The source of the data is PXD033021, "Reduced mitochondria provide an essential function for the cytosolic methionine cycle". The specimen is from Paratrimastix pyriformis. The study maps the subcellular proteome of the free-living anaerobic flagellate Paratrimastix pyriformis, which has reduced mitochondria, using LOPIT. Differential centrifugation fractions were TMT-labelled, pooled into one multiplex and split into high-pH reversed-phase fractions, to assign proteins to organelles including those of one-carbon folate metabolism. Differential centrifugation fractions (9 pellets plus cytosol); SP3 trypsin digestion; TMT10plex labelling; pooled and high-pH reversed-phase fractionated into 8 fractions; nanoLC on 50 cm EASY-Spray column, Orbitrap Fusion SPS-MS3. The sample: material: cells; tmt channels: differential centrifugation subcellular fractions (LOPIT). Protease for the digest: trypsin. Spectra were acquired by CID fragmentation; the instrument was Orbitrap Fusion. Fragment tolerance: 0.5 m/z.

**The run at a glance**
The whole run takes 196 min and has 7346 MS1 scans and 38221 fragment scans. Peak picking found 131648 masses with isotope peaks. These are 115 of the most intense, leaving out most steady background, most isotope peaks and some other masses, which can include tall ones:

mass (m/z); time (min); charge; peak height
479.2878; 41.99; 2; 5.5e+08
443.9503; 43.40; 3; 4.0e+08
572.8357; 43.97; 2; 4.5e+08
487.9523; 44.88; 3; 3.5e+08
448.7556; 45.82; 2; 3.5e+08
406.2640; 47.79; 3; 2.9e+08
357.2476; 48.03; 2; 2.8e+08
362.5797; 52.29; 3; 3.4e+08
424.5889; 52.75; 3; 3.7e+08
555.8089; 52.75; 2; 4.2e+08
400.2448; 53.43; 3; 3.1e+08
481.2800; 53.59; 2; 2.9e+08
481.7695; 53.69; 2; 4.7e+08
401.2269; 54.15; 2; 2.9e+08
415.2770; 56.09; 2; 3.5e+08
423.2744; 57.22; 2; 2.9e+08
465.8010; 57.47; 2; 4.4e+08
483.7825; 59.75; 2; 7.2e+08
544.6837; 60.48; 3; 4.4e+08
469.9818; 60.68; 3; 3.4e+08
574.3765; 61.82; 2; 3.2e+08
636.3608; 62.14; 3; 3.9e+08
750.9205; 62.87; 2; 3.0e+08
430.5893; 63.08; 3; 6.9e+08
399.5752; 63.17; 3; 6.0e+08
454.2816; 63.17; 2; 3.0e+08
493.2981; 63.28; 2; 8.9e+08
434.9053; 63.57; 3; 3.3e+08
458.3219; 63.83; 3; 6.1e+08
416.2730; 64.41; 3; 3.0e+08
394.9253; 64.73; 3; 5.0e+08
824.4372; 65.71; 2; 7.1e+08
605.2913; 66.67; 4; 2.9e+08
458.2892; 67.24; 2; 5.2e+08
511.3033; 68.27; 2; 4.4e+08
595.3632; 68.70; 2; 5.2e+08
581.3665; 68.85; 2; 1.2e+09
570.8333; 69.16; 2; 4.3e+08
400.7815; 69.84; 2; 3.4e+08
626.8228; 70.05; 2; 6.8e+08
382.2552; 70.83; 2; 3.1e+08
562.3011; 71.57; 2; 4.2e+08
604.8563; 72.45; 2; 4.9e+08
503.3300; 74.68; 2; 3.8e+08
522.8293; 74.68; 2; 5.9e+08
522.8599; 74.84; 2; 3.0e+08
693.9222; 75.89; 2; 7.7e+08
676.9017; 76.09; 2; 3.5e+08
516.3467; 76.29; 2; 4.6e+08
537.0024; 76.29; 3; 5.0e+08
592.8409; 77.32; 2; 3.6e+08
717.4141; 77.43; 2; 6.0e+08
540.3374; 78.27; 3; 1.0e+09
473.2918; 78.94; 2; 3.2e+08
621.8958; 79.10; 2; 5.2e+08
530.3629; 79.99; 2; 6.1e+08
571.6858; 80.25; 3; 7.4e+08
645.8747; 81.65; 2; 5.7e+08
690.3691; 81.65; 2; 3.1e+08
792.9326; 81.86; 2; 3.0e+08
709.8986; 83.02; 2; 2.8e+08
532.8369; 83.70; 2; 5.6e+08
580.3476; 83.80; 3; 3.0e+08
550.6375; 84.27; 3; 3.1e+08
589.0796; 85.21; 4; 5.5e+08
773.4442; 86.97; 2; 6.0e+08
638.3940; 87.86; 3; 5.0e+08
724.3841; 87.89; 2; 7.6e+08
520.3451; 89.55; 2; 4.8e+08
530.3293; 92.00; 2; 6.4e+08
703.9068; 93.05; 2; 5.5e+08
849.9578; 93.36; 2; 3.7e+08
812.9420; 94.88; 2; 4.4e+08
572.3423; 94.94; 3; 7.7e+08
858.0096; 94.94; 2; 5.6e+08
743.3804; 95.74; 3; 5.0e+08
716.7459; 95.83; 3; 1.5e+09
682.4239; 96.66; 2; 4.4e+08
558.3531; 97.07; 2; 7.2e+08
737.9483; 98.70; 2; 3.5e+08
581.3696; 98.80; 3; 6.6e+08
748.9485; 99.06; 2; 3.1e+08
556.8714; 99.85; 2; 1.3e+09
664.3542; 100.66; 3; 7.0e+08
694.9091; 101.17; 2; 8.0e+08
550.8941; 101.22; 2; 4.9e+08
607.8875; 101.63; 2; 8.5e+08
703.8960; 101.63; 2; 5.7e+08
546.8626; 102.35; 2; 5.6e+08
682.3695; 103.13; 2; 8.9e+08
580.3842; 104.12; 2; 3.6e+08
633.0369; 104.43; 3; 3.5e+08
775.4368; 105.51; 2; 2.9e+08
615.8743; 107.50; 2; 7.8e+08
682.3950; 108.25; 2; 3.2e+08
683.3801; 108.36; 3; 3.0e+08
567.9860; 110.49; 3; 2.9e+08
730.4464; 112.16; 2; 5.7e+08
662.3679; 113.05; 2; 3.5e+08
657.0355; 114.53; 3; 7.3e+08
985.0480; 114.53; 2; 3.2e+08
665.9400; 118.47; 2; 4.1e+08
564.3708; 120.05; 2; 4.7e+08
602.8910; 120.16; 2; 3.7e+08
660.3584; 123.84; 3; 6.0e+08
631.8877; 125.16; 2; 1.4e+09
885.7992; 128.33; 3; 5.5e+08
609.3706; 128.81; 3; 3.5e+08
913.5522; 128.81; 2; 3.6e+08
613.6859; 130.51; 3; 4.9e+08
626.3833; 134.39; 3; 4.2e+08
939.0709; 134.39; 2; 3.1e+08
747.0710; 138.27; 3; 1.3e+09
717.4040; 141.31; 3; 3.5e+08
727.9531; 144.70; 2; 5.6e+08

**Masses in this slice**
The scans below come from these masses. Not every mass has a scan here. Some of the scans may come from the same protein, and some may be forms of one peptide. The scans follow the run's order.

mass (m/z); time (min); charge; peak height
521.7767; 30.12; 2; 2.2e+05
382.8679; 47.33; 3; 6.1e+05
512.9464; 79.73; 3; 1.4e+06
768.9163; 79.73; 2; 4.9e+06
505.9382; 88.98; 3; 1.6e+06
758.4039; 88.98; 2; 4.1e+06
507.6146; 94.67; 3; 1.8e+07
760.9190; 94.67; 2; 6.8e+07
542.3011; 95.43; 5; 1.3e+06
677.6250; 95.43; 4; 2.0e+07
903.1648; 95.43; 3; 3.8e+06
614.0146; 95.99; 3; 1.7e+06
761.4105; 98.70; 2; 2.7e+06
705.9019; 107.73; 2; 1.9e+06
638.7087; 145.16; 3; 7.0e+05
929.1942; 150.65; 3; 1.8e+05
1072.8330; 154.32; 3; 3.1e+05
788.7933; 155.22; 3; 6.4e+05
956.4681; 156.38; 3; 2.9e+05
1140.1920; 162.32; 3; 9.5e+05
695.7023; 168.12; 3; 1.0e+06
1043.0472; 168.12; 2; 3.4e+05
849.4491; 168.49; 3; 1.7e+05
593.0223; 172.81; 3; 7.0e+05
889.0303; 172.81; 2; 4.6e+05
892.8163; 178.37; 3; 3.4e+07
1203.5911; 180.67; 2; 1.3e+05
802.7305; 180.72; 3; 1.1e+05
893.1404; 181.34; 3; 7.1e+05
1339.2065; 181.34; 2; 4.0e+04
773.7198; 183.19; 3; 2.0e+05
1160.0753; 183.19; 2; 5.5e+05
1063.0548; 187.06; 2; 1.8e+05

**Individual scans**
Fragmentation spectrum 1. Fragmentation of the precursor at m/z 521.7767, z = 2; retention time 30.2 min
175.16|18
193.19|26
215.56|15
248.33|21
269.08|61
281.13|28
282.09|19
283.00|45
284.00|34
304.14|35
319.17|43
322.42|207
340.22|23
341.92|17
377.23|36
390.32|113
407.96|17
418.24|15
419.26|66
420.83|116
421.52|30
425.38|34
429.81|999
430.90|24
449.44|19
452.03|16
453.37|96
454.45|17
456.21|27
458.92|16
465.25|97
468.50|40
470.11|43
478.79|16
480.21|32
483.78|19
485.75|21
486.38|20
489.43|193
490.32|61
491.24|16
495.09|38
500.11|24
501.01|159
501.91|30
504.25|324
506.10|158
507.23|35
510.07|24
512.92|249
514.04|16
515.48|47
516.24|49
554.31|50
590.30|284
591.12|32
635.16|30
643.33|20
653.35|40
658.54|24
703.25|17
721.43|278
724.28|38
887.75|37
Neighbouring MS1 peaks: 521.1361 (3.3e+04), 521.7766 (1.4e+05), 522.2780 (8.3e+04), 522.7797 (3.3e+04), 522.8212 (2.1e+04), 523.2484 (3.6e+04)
Fragment matches: 319.17 y(3) +SGR; 390.32 y(4) +A; 489.43 y(5) +V; 590.30 y(6) +T; 721.43 y(7) +M; 429.81 y(8)++ +H; 465.25 y(9)++ +A; 322.42 b(3) +LAH; 453.37 b(4) +M; 554.31 b(5) +T; 653.35 b(6) +V; 420.83 y(8)-H2O++; 304.14 b(3)-H2O; 425.38 a(4); 512.92 prec-H2O++; 454.45 b(4) iso1; 490.32 y(5) iso1; 591.12 y(6) iso1
Rank 1: LAHMTVASGR
How sure: 99%

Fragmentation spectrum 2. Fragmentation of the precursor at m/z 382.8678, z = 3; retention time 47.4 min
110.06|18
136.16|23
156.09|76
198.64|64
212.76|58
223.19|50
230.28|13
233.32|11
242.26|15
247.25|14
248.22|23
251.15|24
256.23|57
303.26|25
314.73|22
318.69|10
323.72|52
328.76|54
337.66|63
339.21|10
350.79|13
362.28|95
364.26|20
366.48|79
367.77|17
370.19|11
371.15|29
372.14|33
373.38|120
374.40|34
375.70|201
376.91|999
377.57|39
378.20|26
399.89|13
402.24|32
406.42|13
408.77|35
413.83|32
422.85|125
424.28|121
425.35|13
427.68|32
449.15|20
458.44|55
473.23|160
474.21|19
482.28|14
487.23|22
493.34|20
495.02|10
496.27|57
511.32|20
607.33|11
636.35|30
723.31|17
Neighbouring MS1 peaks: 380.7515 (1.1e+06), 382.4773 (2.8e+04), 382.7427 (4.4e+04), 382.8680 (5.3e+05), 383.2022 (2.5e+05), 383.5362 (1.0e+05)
Fragment matches: 156.09 y(1) +H; 303.26 y(2) +F; 402.24 y(3) +V; 473.23 y(4) +A; 636.35 y(5) +Y; 362.28 y(6)++ +S; 424.28 b(2) +[TMT6plex]-GH; 511.32 b(3) +S; 337.66 b(4)++ +Y; 373.38 b(5)++ +A; 422.85 b(6)++ +V; 496.27 b(7)++ +F; 493.34 b(3)-H2O; 376.91 prec-H2O+++; 136.16 Y immonium; 425.35 b(2) iso1; 474.21 y(4) iso1
Rank 1: [TMT6plex]-GHSYAVFH
How sure: 99%

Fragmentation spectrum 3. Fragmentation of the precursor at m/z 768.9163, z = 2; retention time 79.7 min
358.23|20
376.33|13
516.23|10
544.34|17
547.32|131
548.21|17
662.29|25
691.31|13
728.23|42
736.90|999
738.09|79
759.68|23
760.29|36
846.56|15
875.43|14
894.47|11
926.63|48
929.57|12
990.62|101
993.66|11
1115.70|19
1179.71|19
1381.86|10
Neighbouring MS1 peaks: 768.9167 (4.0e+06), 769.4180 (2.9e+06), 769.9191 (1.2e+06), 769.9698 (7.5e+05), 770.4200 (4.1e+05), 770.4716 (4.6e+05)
Fragment matches: 376.33 y(1) +K[TMT6plex]; 547.32 y(3) +GN; 662.29 y(4) +D; 358.23 b(1) +[TMT6plex]-Q; 544.34 b(2) +W; 875.43 b(5) +M[Oxidation]AI; 990.62 b(6) +D; 548.21 y(3) iso1
Rank 1: [TMT6plex]-QWM[Oxidation]AIDGNK[TMT6plex]
How sure: 99%

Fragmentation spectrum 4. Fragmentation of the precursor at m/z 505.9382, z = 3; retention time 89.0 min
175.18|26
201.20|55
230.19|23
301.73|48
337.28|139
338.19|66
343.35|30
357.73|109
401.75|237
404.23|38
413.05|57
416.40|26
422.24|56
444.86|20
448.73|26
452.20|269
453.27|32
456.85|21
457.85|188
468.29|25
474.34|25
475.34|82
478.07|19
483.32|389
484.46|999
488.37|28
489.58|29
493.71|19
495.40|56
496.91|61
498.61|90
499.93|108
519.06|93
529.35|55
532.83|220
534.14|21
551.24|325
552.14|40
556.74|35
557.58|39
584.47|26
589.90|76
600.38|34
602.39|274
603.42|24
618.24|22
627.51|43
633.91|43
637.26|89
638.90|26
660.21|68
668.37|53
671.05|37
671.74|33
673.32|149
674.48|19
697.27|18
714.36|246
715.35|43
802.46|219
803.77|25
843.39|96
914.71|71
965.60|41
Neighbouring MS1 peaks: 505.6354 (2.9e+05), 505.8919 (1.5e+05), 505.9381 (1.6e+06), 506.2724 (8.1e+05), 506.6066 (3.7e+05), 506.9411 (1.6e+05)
Fragment matches: 175.18 y(1) +R; 452.20 y(3) +NY; 551.24 y(4) +V; 714.36 y(5) +Y; 357.73 y(5)++; 843.39 y(6) +E; 422.24 y(6)++; 457.85 y(7)++ +A; 556.74 y(9)++ +VV; 600.38 y(10)++ +S; 404.23 b(2) +[TMT6plex]-SS; 602.39 b(4) +VV; 673.32 b(5) +A; 337.28 b(5)++; 802.46 b(6) +E; 401.75 b(6)++; 965.60 b(7) +Y; 483.32 b(7)++; 532.83 b(8)++ +V; 589.90 b(9)++ +N; 475.34 a(3); 499.93 prec-H2O+++; 453.27 y(3) iso1; 552.14 y(4) iso1; 603.42 b(4) iso1; 674.48 b(5) iso1; 715.35 y(5) iso1
Rank 1: [TMT6plex]-SSVVAEYVNYR
How sure: 99%

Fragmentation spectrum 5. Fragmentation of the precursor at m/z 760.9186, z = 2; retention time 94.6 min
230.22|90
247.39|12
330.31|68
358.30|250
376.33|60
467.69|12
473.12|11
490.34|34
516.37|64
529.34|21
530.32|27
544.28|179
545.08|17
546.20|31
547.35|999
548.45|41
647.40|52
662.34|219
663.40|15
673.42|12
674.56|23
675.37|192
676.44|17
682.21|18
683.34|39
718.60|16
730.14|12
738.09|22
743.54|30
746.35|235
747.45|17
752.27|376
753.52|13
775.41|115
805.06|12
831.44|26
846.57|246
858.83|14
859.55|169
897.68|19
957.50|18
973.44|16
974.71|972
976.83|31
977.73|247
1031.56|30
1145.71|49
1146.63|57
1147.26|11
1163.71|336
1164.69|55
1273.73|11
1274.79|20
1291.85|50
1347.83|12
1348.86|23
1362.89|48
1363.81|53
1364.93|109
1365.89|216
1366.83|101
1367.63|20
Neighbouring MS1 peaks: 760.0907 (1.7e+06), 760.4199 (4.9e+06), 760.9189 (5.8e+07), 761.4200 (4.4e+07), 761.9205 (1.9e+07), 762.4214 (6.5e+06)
Against scan 3, this peptide measures about 16.00 Da lighter. Recurring here: scan 3's b(1), b(2), y(1), y(3) and y(4). Shifted by that mass: scan 3's b(5) to 859.55, b(6) to 974.71.
Fragment matches: 376.33 y(1) +K[TMT6plex]; 490.34 y(2) +N; 547.35 y(3) +G; 662.34 y(4) +D; 775.41 y(5) +I; 846.57 y(6) +A; 977.73 y(7) +M; 1163.71 y(8) +W; 358.30 b(1) +[TMT6plex]-Q; 544.28 b(2) +W; 675.37 b(3) +M; 746.35 b(4) +A; 859.55 b(5) +I; 974.71 b(6) +D; 1031.56 b(7) +G; 529.34 y(3)-H2O; 530.32 y(3)-NH3; 1146.63 y(8)-NH3; 330.31 a(1); 516.37 a(2); 647.40 a(3); 831.44 a(5); 752.27 prec-H2O++; 548.45 y(3) iso1; 663.40 y(4) iso1; 676.44 b(3) iso1; 747.45 b(4) iso1; 1164.69 y(8) iso1
Rank 1: [TMT6plex]-QWMAIDGNK[TMT6plex]
How sure: 99%

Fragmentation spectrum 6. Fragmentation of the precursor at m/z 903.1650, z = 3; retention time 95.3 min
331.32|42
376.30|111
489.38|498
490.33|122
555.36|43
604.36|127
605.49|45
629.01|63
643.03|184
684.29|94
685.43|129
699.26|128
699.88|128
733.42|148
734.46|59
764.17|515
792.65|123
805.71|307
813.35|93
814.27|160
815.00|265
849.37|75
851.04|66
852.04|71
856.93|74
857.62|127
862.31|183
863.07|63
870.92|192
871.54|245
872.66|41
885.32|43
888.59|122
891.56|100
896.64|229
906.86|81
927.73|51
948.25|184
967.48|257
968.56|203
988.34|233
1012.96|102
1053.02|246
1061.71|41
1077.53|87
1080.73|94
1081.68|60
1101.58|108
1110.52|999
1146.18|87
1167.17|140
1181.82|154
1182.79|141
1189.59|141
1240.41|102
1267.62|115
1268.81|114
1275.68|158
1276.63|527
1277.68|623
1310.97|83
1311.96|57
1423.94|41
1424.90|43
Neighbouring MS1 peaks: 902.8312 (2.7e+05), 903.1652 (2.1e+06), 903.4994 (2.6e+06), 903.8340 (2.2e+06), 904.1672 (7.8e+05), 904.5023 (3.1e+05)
Fragment matches: 376.30 y(1) +K[TMT6plex]; 489.38 y(2) +L; 604.36 y(3) +D; 733.42 y(4) +E; 896.64 y(5) +Y; 967.48 y(6) +A; 1080.73 y(7) +I; 1181.82 y(8) +T; 1423.94 y(10) +IE; 948.25 y(12)++ +NK[TMT6plex]; 1012.96 y(13)++ +E; 1077.53 y(14)++ +E; 1189.59 y(16)++ +SH; 331.32 b(1) +[TMT6plex]-T; 555.36 b(3) +SH; 684.29 b(4) +E; 813.35 b(5) +E; 643.03 b(7)++ +NK[TMT6plex]; 699.88 b(8)++ +I; 764.17 b(9)++ +E; 814.27 b(10)++ +T; 870.92 b(11)++ +I; 906.86 b(12)++ +A; 988.34 b(13)++ +Y; 1053.02 b(14)++ +E; 1110.52 b(15)++ +D; 1267.62 b(7)-NH3; 805.71 b(10)-H2O++; 490.33 y(2) iso1; 605.49 y(3) iso1; 734.46 y(4) iso1; 968.56 y(6) iso1; 1081.68 y(7) iso1; 1182.79 y(8) iso1; 1268.81 b(7)-NH3 iso1; 1424.90 y(10) iso1
Rank 1: [TMT6plex]-TSHEENK[TMT6plex]IETIAYEDLK[TMT6plex]
How sure: 99%

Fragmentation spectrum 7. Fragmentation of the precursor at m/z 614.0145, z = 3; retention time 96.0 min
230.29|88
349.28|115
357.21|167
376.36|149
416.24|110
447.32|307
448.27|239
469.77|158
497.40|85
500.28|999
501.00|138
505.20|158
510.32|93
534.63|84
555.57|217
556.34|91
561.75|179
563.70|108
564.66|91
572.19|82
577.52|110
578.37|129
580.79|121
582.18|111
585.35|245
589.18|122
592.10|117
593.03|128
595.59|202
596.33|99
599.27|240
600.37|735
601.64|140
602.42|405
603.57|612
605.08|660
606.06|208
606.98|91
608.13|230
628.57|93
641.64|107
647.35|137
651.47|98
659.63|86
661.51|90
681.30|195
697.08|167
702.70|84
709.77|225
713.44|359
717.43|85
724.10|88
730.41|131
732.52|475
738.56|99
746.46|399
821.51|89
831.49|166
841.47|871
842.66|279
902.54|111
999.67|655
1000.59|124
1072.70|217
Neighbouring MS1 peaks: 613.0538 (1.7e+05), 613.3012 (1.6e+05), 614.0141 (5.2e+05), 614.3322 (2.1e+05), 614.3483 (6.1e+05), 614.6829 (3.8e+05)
Fragment matches: 349.28 y(3) +SSR; 448.27 y(4) +V; 585.35 y(5) +H; 732.52 y(6) +F; 831.49 y(7) +V; 416.24 y(7)++; 902.54 y(8) +A; 999.67 y(9) +P; 600.37 b(4); 713.44 b(5) +L; 841.47 b(6) +Q; 469.77 b(7)++ +P; 628.57 b(10)++ +AVF; 697.08 b(11)++ +H; 746.46 b(12)++ +V; 500.28 y(9)++ or y(14)+++; 608.13 prec-H2O+++; 842.66 b(6) iso1; 1000.59 y(9) iso1
Rank 1: [TMT6plex]-IAGELQPAVFHVSSR
How sure: 99%

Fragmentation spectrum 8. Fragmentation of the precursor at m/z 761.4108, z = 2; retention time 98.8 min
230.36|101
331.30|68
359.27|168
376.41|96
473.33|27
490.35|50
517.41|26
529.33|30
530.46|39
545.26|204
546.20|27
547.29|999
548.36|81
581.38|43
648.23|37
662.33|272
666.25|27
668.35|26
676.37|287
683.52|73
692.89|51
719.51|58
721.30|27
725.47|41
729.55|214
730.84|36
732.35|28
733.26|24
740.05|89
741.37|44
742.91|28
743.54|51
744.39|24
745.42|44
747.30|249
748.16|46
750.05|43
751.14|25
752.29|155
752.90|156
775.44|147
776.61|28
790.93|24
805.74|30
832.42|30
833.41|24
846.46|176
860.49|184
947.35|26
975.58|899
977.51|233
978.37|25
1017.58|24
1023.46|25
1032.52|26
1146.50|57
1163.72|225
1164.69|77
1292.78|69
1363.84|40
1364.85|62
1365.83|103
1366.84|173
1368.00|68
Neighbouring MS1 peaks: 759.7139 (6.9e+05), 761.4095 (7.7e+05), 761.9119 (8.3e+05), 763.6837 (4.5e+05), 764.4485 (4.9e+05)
Against scan 5, this peptide measures about 0.98 Da heavier. Recurring here: scan 5's y(1), y(2), y(3), y(4), y(5), y(6), y(7) and y(8).
Fragment matches: 376.41 y(1) +K[TMT6plex]; 490.35 y(2) +N; 547.29 y(3) +G; 662.33 y(4) +D; 775.44 y(5) +I; 846.46 y(6) +A; 977.51 y(7) +M; 1163.72 y(8) +W; 545.26 b(2) +[TMT6plex]-Q[Deamidated]W; 676.37 b(3) +M; 747.30 b(4) +A; 860.49 b(5) +I; 975.58 b(6) +D; 1032.52 b(7) +G; 1146.50 b(8) +N; 473.33 y(2)-NH3; 529.33 y(3)-H2O; 331.30 a(1); 517.41 a(2); 648.23 a(3); 832.42 a(5); 359.27 b(1) or y(1)-NH3; 752.29 prec-H2O++; 546.20 b(2) iso1; 548.36 y(3) iso1; 748.16 b(4) iso1; 776.61 y(5) iso1; 978.37 y(7) iso1; 1164.69 y(8) iso1
Rank 1: [TMT6plex]-Q[Deamidated]WMAIDGNK[TMT6plex]
How sure: 99%

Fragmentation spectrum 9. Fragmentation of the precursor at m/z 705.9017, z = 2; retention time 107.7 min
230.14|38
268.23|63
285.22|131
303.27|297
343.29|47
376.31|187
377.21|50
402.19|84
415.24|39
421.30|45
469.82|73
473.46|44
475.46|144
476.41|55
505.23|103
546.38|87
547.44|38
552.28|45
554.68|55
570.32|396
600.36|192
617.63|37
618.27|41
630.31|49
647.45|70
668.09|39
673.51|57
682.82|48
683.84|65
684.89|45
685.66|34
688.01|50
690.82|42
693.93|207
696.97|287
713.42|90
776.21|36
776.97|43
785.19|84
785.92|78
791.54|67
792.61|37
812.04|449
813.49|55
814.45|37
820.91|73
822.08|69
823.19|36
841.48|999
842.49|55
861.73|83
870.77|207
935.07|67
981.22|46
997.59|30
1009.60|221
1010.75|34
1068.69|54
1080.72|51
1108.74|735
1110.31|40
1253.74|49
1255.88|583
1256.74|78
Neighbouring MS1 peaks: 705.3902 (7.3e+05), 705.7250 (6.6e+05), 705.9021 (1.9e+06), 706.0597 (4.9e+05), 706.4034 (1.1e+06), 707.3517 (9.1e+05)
Compared with scan 7, this peptide measures about 429.23 Da lighter. The peaks in common include scan 7's b(4), b(5) and b(6). Moved by the same mass: scan 7's y(6) to 303.27 (y(2) here), y(7) to 402.19 (y(3) here), y(9) to 570.32 (y(5) here).
Fragment matches: 303.27 y(2) +FH; 402.19 y(3) +V; 570.32 y(5) +PA; 997.59 y(9); 1068.69 y(10) +A; 343.29 b(1) +[TMT6plex]-I; 600.36 b(4) +AGE; 713.42 b(5) +L; 841.48 b(6) +Q; 1009.60 b(8) +PA; 1108.74 b(9) +V; 1255.88 b(10) +F; 285.22 y(2)-H2O; 552.28 y(5)-H2O; 813.49 a(6); 1080.72 a(9); 696.97 prec-H2O++; 842.49 b(6) iso1; 1010.75 b(8) iso1; 1256.74 b(10) iso1
Rank 1: [TMT6plex]-IAGELQPAVFH
How sure: 99%

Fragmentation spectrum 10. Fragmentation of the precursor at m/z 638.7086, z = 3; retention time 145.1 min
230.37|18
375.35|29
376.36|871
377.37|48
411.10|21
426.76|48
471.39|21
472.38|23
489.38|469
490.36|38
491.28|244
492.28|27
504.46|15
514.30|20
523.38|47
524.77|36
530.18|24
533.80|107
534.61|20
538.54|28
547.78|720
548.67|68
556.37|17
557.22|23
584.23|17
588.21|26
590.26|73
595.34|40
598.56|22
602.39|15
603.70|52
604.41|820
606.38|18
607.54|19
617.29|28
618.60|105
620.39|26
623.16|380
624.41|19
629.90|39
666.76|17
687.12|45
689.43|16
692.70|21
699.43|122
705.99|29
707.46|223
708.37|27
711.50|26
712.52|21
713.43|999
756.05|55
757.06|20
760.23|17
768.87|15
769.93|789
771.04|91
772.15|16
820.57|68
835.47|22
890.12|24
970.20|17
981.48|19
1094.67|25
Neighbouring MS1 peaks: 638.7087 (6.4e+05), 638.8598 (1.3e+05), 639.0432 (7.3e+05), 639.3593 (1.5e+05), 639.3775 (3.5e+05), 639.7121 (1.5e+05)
Fragment matches: 376.36 y(1) +K[TMT6plex]; 489.38 y(2) +L; 707.46 y(4) +AF; 820.57 y(5) +L; 426.76 b(5)++; 981.48 b(6) +E; 491.28 b(6)++; 1094.67 b(7) +I; 547.78 b(7)++; 604.41 b(8)++ +L; 713.43 b(10)++ +AF; 769.93 b(11)++ +L; 471.39 y(2)-H2O; 472.38 y(2)-NH3; 618.60 y(3)-H2O; 835.47 b(5)-NH3; 377.37 y(1) iso1; 490.36 y(2) iso1; 708.37 y(4) iso1
Rank 1: [TMT6plex]-HQELDEILAFLK[TMT6plex]
How sure: 99%

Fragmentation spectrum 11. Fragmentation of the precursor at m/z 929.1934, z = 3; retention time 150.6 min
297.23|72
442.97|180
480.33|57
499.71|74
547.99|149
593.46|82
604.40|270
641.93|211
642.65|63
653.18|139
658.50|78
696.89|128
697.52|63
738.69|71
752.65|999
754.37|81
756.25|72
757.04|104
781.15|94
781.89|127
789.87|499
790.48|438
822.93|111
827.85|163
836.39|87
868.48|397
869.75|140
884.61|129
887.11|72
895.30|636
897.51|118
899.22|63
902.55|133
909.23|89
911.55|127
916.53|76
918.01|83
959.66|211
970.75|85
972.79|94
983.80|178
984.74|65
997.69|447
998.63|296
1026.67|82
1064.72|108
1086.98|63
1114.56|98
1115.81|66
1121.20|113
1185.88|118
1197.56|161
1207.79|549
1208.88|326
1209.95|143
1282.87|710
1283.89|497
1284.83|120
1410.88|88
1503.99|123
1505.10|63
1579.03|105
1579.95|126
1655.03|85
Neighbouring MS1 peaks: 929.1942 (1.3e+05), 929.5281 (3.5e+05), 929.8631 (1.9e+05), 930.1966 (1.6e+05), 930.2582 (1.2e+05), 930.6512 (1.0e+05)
Fragment matches: 658.50 y(5); 868.48 y(7) +PI; 983.80 y(8) +D; 1114.56 y(9) +M; 1282.87 y(11) +PA; 641.93 y(11)++; 1410.88 y(12) +Q; 1579.03 y(14) +PA; 789.87 y(14)++; 895.30 y(16)++ +PL; 480.33 b(2) +[TMT6plex]-HL; 593.46 b(3) +L; 297.23 b(3)++; 884.61 b(5) +YQ; 442.97 b(5)++; 997.69 b(6) +L; 499.71 b(6)++; 547.99 b(7)++ +P; 1207.79 b(8) +L; 604.40 b(8)++; 653.18 b(9)++ +P; 1503.99 b(11) +AQ; 752.65 b(11)++; 836.39 b(13)++ +PA; 959.66 b(15)++ +MD; 1064.72 b(17)++ +PI; 1121.20 b(18)++ +L; 696.89 y(12)-H2O++; 781.15 y(14)-H2O++; 738.69 b(4)-H2O; 827.85 b(13)-H2O++; 1185.88 b(19)++ or y(10); 984.74 y(8) iso1; 998.63 b(6) iso1; 1208.88 b(8) iso1; 1283.89 y(11) iso1; 1505.10 b(11) iso1; 1579.95 y(14) iso1
Rank 1: [TMT6plex]-HLLYQLPLPAQPAMDPILEQLR
How sure: 99%

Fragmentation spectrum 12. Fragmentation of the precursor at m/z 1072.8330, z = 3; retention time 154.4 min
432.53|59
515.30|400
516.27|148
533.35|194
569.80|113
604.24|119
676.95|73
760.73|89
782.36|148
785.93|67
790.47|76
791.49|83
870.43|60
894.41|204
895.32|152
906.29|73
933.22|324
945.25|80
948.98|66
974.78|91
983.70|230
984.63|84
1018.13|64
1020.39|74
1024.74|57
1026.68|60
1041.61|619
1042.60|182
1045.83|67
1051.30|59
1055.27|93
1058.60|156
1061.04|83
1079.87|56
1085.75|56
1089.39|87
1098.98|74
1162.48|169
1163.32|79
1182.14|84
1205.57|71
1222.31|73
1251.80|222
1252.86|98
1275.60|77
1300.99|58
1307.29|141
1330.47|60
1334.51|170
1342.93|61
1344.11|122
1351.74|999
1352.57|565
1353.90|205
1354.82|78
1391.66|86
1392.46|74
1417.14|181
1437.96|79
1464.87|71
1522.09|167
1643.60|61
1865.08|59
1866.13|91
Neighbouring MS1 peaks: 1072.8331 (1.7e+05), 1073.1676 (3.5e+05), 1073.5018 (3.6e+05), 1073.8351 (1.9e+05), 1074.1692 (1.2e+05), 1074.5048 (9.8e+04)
Fragment matches: 533.35 y(4); 604.24 y(5) +A; 790.47 y(6) +W; 1020.39 y(8) +DD; 1205.57 y(10) +NA; 1334.51 y(11) +E; 1391.66 y(12) +G; 983.70 y(18)++; 1162.48 y(21)++ +FPI; 894.41 b(6); 1041.61 b(7) +F; 569.80 b(8)++ +P; 1251.80 b(9) +I; 1098.98 b(19)++; 1307.29 b(22)++ +DDW; 1522.09 b(26)++; 515.30 y(4)-H2O; 760.73 y(13)-H2O++ or b(12)++; 933.22 y(17)++ or b(16)-H2O++; 974.78 y(18)-H2O++ or y(18)-NH3++; 516.27 y(4)-H2O iso1; 1042.60 b(7) iso1; 1252.86 b(9) iso1; 1392.46 y(12) iso1
Rank 1: [TMT6plex]-SDMAFIFPITPASAM[Oxidation]GENADDWATEQR
How sure: 90%

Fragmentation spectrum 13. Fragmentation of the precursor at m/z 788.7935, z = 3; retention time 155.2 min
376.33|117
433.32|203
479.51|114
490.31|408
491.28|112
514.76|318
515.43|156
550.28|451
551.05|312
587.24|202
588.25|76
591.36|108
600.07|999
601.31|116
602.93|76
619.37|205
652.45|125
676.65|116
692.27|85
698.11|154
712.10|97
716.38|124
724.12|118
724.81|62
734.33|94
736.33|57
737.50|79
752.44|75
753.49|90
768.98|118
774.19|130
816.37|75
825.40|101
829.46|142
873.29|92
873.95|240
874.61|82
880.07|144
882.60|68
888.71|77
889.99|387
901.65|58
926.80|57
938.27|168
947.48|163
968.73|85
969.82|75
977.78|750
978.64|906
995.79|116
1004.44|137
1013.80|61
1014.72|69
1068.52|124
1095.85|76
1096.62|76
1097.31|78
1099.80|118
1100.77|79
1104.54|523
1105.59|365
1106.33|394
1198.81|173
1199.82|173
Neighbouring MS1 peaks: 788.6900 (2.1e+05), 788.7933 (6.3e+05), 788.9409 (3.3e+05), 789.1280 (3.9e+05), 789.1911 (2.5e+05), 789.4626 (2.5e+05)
Fragment matches: 376.33 y(1) +K[TMT6plex]; 490.31 y(2) +N; 619.37 y(3) +E; 734.33 y(4) +D; 602.93 y(6)++ +LK[TMT6plex]; 676.65 y(7)++ +F; 712.10 y(8)++ +A; 825.40 y(10)++ +IL; 889.99 y(11)++ +E; 947.48 y(12)++ +D; 587.24 b(3) +[TMT6plex]-ELD; 716.38 b(4) +E; 829.46 b(5) +I; 1013.80 b(7) +LA; 873.95 b(11)++; 938.27 b(12)++ or y(12)-H2O++; 491.28 y(2) iso1; 588.25 b(3) iso1
Rank 1: [TMT6plex]-ELDEILAFLK[TMT6plex]DENK[TMT6plex]
How sure: 99%

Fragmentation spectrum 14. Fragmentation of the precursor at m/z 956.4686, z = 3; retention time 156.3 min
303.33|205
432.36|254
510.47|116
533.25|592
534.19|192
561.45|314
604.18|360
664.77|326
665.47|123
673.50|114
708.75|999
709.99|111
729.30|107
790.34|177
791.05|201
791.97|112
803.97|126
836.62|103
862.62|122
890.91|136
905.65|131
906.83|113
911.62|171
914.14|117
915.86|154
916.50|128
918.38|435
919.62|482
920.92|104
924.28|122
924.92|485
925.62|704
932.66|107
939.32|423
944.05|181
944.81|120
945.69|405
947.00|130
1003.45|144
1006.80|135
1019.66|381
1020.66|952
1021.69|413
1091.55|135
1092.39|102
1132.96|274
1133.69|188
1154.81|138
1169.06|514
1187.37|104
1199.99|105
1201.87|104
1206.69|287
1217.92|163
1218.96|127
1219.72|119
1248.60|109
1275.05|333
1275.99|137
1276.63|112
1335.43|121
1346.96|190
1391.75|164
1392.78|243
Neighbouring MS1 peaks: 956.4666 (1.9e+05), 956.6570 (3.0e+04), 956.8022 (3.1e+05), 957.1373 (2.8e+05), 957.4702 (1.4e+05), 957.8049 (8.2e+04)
Against scan 12, this peptide measures about 349.09 Da lighter. Shared peaks include that scan's y(4), y(5), y(6), y(8) and y(12). Moved by the same mass, divided by the ion's charge: that scan's b(22)++ to 1132.96 (b(19)++ here).
Fragment matches: 303.33 y(2) +QR; 432.36 y(3) +E; 533.25 y(4) +T; 604.18 y(5) +A; 790.34 y(6) +W; 905.65 y(7) +D; 1020.66 y(8) +D; 1091.55 y(9) +A; 1391.75 y(12) +GEN; 561.45 b(3) +[TMT6plex]-AFI; 708.75 b(4) +F; 1019.66 b(7) +PIT; 1132.96 b(19)++; 1003.45 y(8)-NH3; 924.92 y(17)++ or b(16)++; 534.19 y(4) iso1; 1021.69 y(8) iso1; 1092.39 y(9) iso1
Rank 1: [TMT6plex]-AFIFPITPASAMGENADDWATEQR
How sure: 99%

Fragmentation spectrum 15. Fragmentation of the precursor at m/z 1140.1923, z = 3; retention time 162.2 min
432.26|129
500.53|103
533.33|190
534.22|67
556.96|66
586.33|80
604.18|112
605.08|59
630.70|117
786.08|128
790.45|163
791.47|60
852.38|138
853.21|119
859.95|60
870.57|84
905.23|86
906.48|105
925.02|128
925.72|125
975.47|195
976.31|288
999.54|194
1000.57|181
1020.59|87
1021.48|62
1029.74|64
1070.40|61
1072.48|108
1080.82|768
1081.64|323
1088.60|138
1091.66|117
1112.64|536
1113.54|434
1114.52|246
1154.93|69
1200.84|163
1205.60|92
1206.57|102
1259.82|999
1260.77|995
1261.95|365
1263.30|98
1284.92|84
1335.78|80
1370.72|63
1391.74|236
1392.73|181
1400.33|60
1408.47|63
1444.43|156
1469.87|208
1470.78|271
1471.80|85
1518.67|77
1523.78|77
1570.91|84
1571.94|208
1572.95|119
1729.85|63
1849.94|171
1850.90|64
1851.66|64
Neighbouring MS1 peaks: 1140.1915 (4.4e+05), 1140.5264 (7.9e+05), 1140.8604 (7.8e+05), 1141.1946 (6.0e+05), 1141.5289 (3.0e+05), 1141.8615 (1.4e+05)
Against scan 12, this peptide measures about 202.08 Da heavier. Shared peaks include that scan's y(4), y(5), y(6), y(8), y(10) and y(12). Shifted by that mass, divided by the ion's charge: scan 12's b(22)++ to 1408.47 (b(24)++ here).
Fragment matches: 533.33 y(4); 604.18 y(5) +A; 790.45 y(6) +W; 1020.59 y(8) +DD; 1091.66 y(9) +A; 1205.60 y(10) +N; 1391.74 y(12) +GE; 925.02 y(17)++; 975.47 y(18)++ +T; 1080.82 y(20)++ +PI; 852.38 b(6); 999.54 b(7) +F; 500.53 b(7)++; 1112.64 b(8) +I; 556.96 b(8)++; 1259.82 b(9) +F; 1469.87 b(11) +PI; 1570.91 b(12) +T; 786.08 b(12)++; 1408.47 b(24)++; 586.33 y(5)-H2O; 432.26 y(3) or b(2); 534.22 y(4) iso1; 605.08 y(5) iso1; 791.47 y(6) iso1; 1021.48 y(8) iso1; 1113.54 b(8) iso1; 1260.77 b(9) iso1; 1392.73 y(12) iso1
Rank 1: [TMT6plex]-AMSDM[Oxidation]AFIFPITPASAMGENADDWATEQR
How sure: 50%
Not ruled out: [TMT6plex]-AM[Oxidation]SDMAFIFPITPASAMGENADDWATEQR (45%)
Same sequence; the site is what is uncertain.

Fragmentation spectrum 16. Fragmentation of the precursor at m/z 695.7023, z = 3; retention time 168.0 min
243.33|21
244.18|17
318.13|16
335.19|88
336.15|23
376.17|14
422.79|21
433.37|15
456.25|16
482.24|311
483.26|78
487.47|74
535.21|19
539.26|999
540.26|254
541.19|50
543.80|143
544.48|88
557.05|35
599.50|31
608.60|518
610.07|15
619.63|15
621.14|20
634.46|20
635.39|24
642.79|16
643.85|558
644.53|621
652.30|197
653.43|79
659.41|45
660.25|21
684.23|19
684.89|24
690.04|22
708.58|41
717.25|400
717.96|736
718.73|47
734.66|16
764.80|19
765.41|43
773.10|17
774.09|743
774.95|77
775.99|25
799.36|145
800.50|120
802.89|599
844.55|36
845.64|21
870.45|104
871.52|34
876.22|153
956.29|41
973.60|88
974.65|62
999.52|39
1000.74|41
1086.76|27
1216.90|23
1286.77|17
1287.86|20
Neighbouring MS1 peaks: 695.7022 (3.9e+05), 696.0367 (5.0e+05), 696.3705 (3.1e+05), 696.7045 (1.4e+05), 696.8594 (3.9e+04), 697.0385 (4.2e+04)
Fragment matches: 335.19 y(2) +C[Carbamidomethyl]R; 482.24 y(3) +F; 539.26 y(4) +G; 652.30 y(5) +L; 799.36 y(6) +F; 870.45 y(7) +A; 999.52 y(8) +E; 557.05 y(9)++ +L; 644.53 b(4); 844.55 b(6) +EA; 973.60 b(7) +E; 1086.76 b(8) +L; 543.80 b(8)++; 608.60 b(9)++ +E; 1286.77 b(10) +A; 643.85 b(10)++; 717.25 b(11)++ +F; 774.09 b(12)++ +L; 802.89 b(13)++ +G; 876.22 b(14)++ +F; 599.50 b(9)-H2O++; 708.58 b(11)-H2O++; 483.26 y(3) iso1; 540.26 y(4) iso1; 653.43 y(5) iso1; 845.64 b(6) iso1; 871.52 y(7) iso1; 974.65 b(7) iso1
Rank 1: [TMT6plex]-LITSEAELEAFLGFC[Carbamidomethyl]R
How sure: 99%

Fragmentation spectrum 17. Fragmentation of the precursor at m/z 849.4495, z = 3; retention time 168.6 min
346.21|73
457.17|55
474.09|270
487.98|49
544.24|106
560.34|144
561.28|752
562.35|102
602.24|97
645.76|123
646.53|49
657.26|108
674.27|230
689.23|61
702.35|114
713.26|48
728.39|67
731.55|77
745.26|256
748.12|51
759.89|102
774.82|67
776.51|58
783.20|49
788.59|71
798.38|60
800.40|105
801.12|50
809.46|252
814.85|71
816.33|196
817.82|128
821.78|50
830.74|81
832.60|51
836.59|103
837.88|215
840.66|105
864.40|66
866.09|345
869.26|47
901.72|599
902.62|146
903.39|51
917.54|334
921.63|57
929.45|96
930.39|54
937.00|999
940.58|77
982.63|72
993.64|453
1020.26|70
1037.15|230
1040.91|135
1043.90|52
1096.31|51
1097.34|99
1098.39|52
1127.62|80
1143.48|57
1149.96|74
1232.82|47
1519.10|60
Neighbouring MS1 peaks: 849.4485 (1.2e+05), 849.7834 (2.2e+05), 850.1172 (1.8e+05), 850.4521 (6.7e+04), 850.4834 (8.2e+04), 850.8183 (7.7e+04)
Fragment matches: 346.21 y(3) +NGR; 474.09 y(4) +Q; 561.28 y(5) +S; 674.27 y(6) +L; 745.26 y(7) +A; 816.33 y(8) +A; 929.45 y(9) +L; 1143.48 y(11) +DV; 487.98 b(2) +[TMT6plex]-EQ[Deamidated]; 917.54 b(7); 1127.62 b(9) +PL; 645.76 b(10)++ +Y; 702.35 b(11)++ +L; 759.89 b(12)++ +D; 809.46 b(13)++ +V; 866.09 b(14)++ +L; 901.72 b(15)++ +A; 937.00 b(16)++ +A; 993.64 b(17)++ +L; 1037.15 b(18)++ +S; 457.17 y(4)-NH3; 544.24 y(5)-NH3; 657.26 y(6)-NH3; 798.38 y(8)-H2O; 713.26 b(5)-H2O; 800.40 b(13)-H2O++; 562.35 y(5) iso1; 930.39 y(9) iso1
Rank 1: [TMT6plex]-EQ[Deamidated]GSVGEPLYLDVLAALSQNGR
How sure: 95%

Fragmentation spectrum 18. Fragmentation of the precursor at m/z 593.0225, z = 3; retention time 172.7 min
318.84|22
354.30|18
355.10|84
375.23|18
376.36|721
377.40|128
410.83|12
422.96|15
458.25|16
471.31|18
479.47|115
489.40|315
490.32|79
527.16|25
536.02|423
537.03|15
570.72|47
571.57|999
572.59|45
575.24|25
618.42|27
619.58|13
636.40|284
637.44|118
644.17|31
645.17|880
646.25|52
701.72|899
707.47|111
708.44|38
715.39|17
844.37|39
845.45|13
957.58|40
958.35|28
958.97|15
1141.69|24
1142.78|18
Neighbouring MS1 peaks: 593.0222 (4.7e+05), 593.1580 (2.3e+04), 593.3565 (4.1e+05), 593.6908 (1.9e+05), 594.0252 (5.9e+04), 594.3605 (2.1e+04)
Compared with scan 10, this peptide measures about 137.06 Da lighter. The peaks in common include that scan's y(1), y(2) and y(4). Shifted by that mass, divided by the ion's charge: that scan's b(6) to 844.37 (b(5) here), b(7) to 957.58 (b(6) here), b(7)++ to 479.47 (b(6)++ here), b(8)++ to 536.02 (b(7)++ here), b(10)++ to 645.17 (b(9)++ here).
Fragment matches: 376.36 y(1) +K[TMT6plex]; 489.40 y(2) +L; 636.40 y(3) +F; 318.84 y(3)++; 707.47 y(4) +A; 715.39 b(4); 844.37 b(5) +E; 957.58 b(6) +I; 479.47 b(6)++; 536.02 b(7)++ +L; 1141.69 b(8) +A; 571.57 b(8)++; 645.17 b(9)++ +F; 701.72 b(10)++ +L; 618.42 y(3)-H2O; 377.40 y(1) iso1; 490.32 y(2) iso1; 619.58 y(3)-H2O iso1; 637.44 y(3) iso1; 708.44 y(4) iso1; 845.45 b(5) iso1; 1142.78 b(8) iso1
Rank 1: [TMT6plex]-QELDEILAFLK[TMT6plex]
How sure: 99%

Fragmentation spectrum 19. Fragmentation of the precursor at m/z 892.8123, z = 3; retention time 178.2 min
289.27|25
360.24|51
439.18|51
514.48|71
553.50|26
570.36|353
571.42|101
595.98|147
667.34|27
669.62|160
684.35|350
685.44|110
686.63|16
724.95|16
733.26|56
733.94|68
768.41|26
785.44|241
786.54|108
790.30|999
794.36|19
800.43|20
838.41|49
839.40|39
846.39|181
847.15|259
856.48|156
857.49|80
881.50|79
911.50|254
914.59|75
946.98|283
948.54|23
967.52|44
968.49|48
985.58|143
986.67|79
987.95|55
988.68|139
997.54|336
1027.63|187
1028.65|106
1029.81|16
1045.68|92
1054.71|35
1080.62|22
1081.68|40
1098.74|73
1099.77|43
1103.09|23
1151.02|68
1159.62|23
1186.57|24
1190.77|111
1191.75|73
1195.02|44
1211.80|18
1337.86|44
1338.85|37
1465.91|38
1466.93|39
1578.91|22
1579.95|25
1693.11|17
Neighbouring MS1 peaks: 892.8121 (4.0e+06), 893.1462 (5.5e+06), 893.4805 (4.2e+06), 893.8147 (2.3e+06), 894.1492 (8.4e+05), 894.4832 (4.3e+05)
Fragment matches: 289.27 y(2) +NR; 360.24 y(3) +A; 570.36 y(5) +PI; 684.35 y(6) +N; 785.44 y(7) +T; 856.48 y(8) +A; 985.58 y(9) +E; 1098.74 y(10) +L; 1211.80 y(11) +L; 800.43 b(6); 914.59 b(7) +N; 1027.63 b(8) +I; 1190.77 b(9) +Y; 595.98 b(9)++; 1337.86 b(10) +F; 669.62 b(10)++; 1465.91 b(11) +Q; 1578.91 b(12) +L; 790.30 b(12)++; 846.39 b(13)++ +L; 946.98 b(15)++ +EA; 667.34 y(6)-NH3; 768.41 y(7)-NH3; 838.41 y(8)-H2O; 967.52 y(9)-H2O; 968.49 y(9)-NH3; 1081.68 y(10)-NH3; 571.42 y(5) iso1; 685.44 y(6) iso1; 786.54 y(7) iso1; 857.49 y(8) iso1; 986.67 y(9) iso1; 1028.65 b(8) iso1; 1099.77 y(10) iso1; 1191.75 b(9) iso1; 1338.85 b(10) iso1; 1466.93 b(11) iso1; 1579.95 b(12) iso1
Rank 1: [TMT6plex]-GLVDDANIYFQLLEATNPIANR
How sure: 99%

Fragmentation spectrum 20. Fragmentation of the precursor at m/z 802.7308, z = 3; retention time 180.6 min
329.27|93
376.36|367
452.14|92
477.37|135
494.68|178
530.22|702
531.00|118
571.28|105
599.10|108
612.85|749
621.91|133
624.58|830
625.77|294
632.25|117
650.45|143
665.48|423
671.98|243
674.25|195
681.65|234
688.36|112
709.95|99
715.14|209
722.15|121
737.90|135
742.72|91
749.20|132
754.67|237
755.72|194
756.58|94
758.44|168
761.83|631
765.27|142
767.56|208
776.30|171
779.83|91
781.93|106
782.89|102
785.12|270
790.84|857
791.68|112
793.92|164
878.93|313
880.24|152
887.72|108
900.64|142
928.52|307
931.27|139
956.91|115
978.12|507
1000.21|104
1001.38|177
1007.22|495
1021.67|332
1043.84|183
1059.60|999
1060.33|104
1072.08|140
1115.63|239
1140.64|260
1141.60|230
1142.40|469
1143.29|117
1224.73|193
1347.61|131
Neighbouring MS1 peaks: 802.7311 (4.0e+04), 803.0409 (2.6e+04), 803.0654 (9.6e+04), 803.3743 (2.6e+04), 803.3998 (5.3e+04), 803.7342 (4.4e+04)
Fragment matches: 452.14 y(5); 650.45 y(7) +VV; 749.20 y(8) +V; 1347.61 y(14); 1059.60 b(7); 671.98 b(10)++ +PDA; 779.83 b(12)++ +TD; 878.93 b(14)++ +VV; 928.52 b(15)++ +V; 978.12 b(16)++ +V; 1043.84 b(17)++ +M; 1072.08 b(18)++ +G; 1115.63 b(19)++ +S; 632.25 y(7)-H2O; 1142.40 b(20)-H2O++
Rank 1: [TMT6plex]-LFDYYGAPDATDVVVVMGSAS
How sure: 90%

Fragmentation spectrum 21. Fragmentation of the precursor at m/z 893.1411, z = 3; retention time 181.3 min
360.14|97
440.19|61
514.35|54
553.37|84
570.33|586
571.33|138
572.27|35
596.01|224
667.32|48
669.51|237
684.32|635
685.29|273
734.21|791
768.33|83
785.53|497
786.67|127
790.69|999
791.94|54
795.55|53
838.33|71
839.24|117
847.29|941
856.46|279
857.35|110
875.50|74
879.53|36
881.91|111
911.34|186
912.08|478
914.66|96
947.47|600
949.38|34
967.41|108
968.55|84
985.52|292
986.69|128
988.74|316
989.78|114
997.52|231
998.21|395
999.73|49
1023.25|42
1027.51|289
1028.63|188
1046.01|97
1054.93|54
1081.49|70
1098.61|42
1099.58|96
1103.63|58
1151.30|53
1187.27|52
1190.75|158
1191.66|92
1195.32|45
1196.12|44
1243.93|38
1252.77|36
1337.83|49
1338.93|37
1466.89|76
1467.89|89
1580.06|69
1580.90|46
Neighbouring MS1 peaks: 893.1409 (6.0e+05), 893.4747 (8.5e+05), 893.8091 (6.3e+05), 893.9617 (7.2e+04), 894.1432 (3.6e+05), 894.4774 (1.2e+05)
Against scan 19, the neutral mass is about 0.99 Da heavier. Recurring here: scan 19's b(15)++, y(3), y(5), y(6), y(7), y(8), y(9) and y(10).
Fragment matches: 360.14 y(3) +ANR; 570.33 y(5) +PI; 684.32 y(6) +N; 785.53 y(7) +T; 856.46 y(8) +A; 985.52 y(9) +E; 1098.61 y(10) +L; 914.66 b(7); 1027.51 b(8) +I; 1190.75 b(9) +Y; 596.01 b(9)++; 1337.83 b(10) +F; 669.51 b(10)++; 1466.89 b(11) +Q[Deamidated]; 734.21 b(11)++; 1580.06 b(12) +L; 790.69 b(12)++; 847.29 b(13)++ +L; 911.34 b(14)++ +E; 947.47 b(15)++ +A; 997.52 b(16)++ +T; 1195.32 b(20)++; 553.37 y(5)-NH3; 667.32 y(6)-NH3; 768.33 y(7)-NH3; 967.41 y(9)-H2O; 988.74 b(16)-H2O++; 1046.01 b(17)-H2O++ or b(17)-NH3++; 571.33 y(5) iso1; 685.29 y(6) iso1; 786.67 y(7) iso1; 857.35 y(8) iso1; 968.55 y(9)-H2O iso1; 986.69 y(9) iso1; 1028.63 b(8) iso1; 1191.66 b(9) iso1; 1338.93 b(10) iso1; 1580.90 b(12) iso1
Rank 1: [TMT6plex]-GLVDDANIYFQ[Deamidated]LLEATNPIANR
How sure: 95%

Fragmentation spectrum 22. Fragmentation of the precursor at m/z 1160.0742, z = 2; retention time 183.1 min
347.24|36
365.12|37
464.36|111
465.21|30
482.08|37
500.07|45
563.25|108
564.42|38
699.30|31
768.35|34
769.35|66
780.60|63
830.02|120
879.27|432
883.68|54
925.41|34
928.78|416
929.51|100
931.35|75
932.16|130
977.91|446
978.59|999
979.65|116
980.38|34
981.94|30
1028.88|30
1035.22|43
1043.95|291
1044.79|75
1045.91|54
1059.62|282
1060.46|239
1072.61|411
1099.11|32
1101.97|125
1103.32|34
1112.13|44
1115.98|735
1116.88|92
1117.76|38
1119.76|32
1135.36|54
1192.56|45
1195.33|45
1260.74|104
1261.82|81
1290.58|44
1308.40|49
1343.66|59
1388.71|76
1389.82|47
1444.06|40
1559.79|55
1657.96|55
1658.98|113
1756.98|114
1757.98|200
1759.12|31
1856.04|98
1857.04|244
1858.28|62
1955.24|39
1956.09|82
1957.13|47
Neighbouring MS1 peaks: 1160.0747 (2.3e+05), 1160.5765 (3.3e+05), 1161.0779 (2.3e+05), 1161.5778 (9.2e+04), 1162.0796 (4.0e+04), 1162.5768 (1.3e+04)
Against scan 20, this peptide measures about 87.04 Da lighter. Recurring here: that scan's b(7). Moved by the same mass: that scan's y(5) to 365.12 (y(4) here), y(7) to 563.25 (y(6) here), y(14) to 1260.74 (y(13) here).
Fragment matches: 365.12 y(4); 464.36 y(5) +V; 563.25 y(6) +V; 1260.74 y(13); 1388.71 y(15) +GA; 1059.62 b(7); 1657.96 b(13); 1756.98 b(14) +V; 1856.04 b(15) +V; 1955.24 b(16) +V; 347.24 y(4)-H2O; 465.21 y(5) iso1; 564.42 y(6) iso1; 1060.46 b(7) iso1; 1261.82 y(13) iso1; 1389.82 y(15) iso1
Rank 1: [TMT6plex]-LFDYYGAPDATDVVVVMGSA
How sure: 90%

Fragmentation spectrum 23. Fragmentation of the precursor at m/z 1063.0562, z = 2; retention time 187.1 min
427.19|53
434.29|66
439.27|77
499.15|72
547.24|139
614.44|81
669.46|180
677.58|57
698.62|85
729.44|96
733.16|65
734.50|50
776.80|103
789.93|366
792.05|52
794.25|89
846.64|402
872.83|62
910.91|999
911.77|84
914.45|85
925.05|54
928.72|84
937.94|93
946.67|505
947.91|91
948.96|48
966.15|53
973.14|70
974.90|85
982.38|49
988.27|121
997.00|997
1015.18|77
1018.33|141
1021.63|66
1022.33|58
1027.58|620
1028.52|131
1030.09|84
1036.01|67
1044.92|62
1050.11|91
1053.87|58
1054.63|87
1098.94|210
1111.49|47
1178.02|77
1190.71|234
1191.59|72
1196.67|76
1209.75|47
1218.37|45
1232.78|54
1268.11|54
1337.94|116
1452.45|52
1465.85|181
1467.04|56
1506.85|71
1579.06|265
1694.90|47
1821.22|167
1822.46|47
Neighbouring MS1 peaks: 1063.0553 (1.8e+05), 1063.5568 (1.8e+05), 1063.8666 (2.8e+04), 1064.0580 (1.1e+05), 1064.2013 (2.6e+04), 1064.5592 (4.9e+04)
Relative to scan 19, this peptide measures about 551.32 Da lighter. Recurring here: that scan's b(7), b(8), b(9), b(10), b(11) and b(12). Moved by the same mass: scan 19's y(9) to 434.29 (y(4) here), y(10) to 547.24 (y(5) here).
Fragment matches: 434.29 y(4); 547.24 y(5) +L; 614.44 b(4); 729.44 b(5) +D; 914.45 b(7) +AN; 1027.58 b(8) +I; 1190.71 b(9) +Y; 1337.94 b(10) +F; 1465.85 b(11) +Q; 1579.06 b(12) +L; 1821.22 b(14) +LE; 1028.52 b(8) iso1; 1191.59 b(9) iso1; 1467.04 b(11) iso1
Rank 1: [TMT6plex]-GLVDDANIYFQLLEATN
How sure: 99%

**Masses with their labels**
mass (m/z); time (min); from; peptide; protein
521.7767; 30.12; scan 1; LAHMTVASGR; Pyruvate:ferredoxin oxidoreductase (A0ABQ8U3W5)
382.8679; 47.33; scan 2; [TMT6plex]-GHSYAVFH; PUB domain-containing protein (A0ABQ8UED5)
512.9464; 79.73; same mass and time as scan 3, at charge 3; [TMT6plex]-QWM[Oxidation]AIDGNK[TMT6plex]; Pyruvate:ferredoxin oxidoreductase (A0ABQ8U3W5)
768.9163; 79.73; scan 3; [TMT6plex]-QWM[Oxidation]AIDGNK[TMT6plex]; Pyruvate:ferredoxin oxidoreductase (A0ABQ8U3W5)
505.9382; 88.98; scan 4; [TMT6plex]-SSVVAEYVNYR; Pyruvate:ferredoxin oxidoreductase (A0ABQ8U3W5)
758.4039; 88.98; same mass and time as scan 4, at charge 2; [TMT6plex]-SSVVAEYVNYR; Pyruvate:ferredoxin oxidoreductase (A0ABQ8U3W5)
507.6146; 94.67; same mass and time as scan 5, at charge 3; [TMT6plex]-QWMAIDGNK[TMT6plex]; Pyruvate:ferredoxin oxidoreductase (A0ABQ8U3W5)
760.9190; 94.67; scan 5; [TMT6plex]-QWMAIDGNK[TMT6plex]; Pyruvate:ferredoxin oxidoreductase (A0ABQ8U3W5)
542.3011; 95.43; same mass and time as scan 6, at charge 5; [TMT6plex]-TSHEENK[TMT6plex]IETIAYEDLK[TMT6plex]; Pyruvate:ferredoxin oxidoreductase (A0ABQ8U3W5)
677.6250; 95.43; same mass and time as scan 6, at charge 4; [TMT6plex]-TSHEENK[TMT6plex]IETIAYEDLK[TMT6plex]; Pyruvate:ferredoxin oxidoreductase (A0ABQ8U3W5)
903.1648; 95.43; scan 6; [TMT6plex]-TSHEENK[TMT6plex]IETIAYEDLK[TMT6plex]; Pyruvate:ferredoxin oxidoreductase (A0ABQ8U3W5)
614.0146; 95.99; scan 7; [TMT6plex]-IAGELQPAVFHVSSR; Pyruvate:ferredoxin oxidoreductase (A0ABQ8U3W5)
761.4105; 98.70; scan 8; [TMT6plex]-Q[Deamidated]WMAIDGNK[TMT6plex]; Pyruvate:ferredoxin oxidoreductase (A0ABQ8U3W5)
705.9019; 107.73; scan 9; [TMT6plex]-IAGELQPAVFH; Pyruvate:ferredoxin oxidoreductase (A0ABQ8U3W5)
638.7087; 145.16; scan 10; [TMT6plex]-HQELDEILAFLK[TMT6plex]; PUB domain-containing protein (A0ABQ8UED5)
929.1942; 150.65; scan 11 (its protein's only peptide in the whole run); [TMT6plex]-HLLYQLPLPAQPAMDPILEQLR; Serine/threonine-protein kinase RUNKEL (A0ABQ8UVW9) (rests on one peptide)
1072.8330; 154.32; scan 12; [TMT6plex]-SDMAFIFPITPASAM[Oxidation]GENADDWATEQR; Pyruvate:ferredoxin oxidoreductase (A0ABQ8U3W5)
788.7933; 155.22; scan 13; [TMT6plex]-ELDEILAFLK[TMT6plex]DENK[TMT6plex]; PUB domain-containing protein (A0ABQ8UED5)
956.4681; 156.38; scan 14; [TMT6plex]-AFIFPITPASAMGENADDWATEQR; Pyruvate:ferredoxin oxidoreductase (A0ABQ8U3W5)
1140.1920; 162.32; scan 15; [TMT6plex]-AMSDM[Oxidation]AFIFPITPASAMGENADDWATEQR (site uncertain); Pyruvate:ferredoxin oxidoreductase (A0ABQ8U3W5)
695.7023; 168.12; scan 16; [TMT6plex]-LITSEAELEAFLGFC[Carbamidomethyl]R; PUB domain-containing protein (A0ABQ8UED5)
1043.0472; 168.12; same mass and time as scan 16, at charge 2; [TMT6plex]-LITSEAELEAFLGFC[Carbamidomethyl]R; PUB domain-containing protein (A0ABQ8UED5)
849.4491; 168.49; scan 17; [TMT6plex]-EQ[Deamidated]GSVGEPLYLDVLAALSQNGR; Pyruvate:ferredoxin oxidoreductase (A0ABQ8U3W5)
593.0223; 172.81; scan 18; [TMT6plex]-QELDEILAFLK[TMT6plex]; PUB domain-containing protein (A0ABQ8UED5)
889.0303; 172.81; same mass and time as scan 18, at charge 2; [TMT6plex]-QELDEILAFLK[TMT6plex]; PUB domain-containing protein (A0ABQ8UED5)
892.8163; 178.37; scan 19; [TMT6plex]-GLVDDANIYFQLLEATNPIANR; Pyruvate:ferredoxin oxidoreductase (A0ABQ8U3W5)
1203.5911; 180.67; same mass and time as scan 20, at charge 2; [TMT6plex]-LFDYYGAPDATDVVVVMGSAS; Pyruvate:ferredoxin oxidoreductase (A0ABQ8U3W5)
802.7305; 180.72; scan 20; [TMT6plex]-LFDYYGAPDATDVVVVMGSAS; Pyruvate:ferredoxin oxidoreductase (A0ABQ8U3W5)
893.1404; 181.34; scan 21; [TMT6plex]-GLVDDANIYFQ[Deamidated]LLEATNPIANR; Pyruvate:ferredoxin oxidoreductase (A0ABQ8U3W5)
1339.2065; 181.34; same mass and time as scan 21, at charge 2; [TMT6plex]-GLVDDANIYFQ[Deamidated]LLEATNPIANR; Pyruvate:ferredoxin oxidoreductase (A0ABQ8U3W5)
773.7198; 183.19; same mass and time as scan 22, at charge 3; [TMT6plex]-LFDYYGAPDATDVVVVMGSA; Pyruvate:ferredoxin oxidoreductase (A0ABQ8U3W5)
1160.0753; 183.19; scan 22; [TMT6plex]-LFDYYGAPDATDVVVVMGSA; Pyruvate:ferredoxin oxidoreductase (A0ABQ8U3W5)
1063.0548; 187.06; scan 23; [TMT6plex]-GLVDDANIYFQLLEATN; Pyruvate:ferredoxin oxidoreductase (A0ABQ8U3W5)

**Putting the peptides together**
- Scans 1, 3, 4, 5, 6, 7, 8, 9, 12, 14, 15, 17, 19, 20, 21, 22 and 23: 14 peptides of Pyruvate:ferredoxin oxidoreductase (PAPYR_12211, A0ABQ8U3W5). These scans cover residues 715-723, 731-759, 811-825, 887-903, 929-950, 972-1002 and 1044-1075 of its 1870 residues.
- Scans 2, 10, 13, 16 and 18: 5 peptides of PUB domain-containing protein (PAPYR_6778, A0ABQ8UED5). These scans cover residues 127-142 and 177-199 of its 296 residues.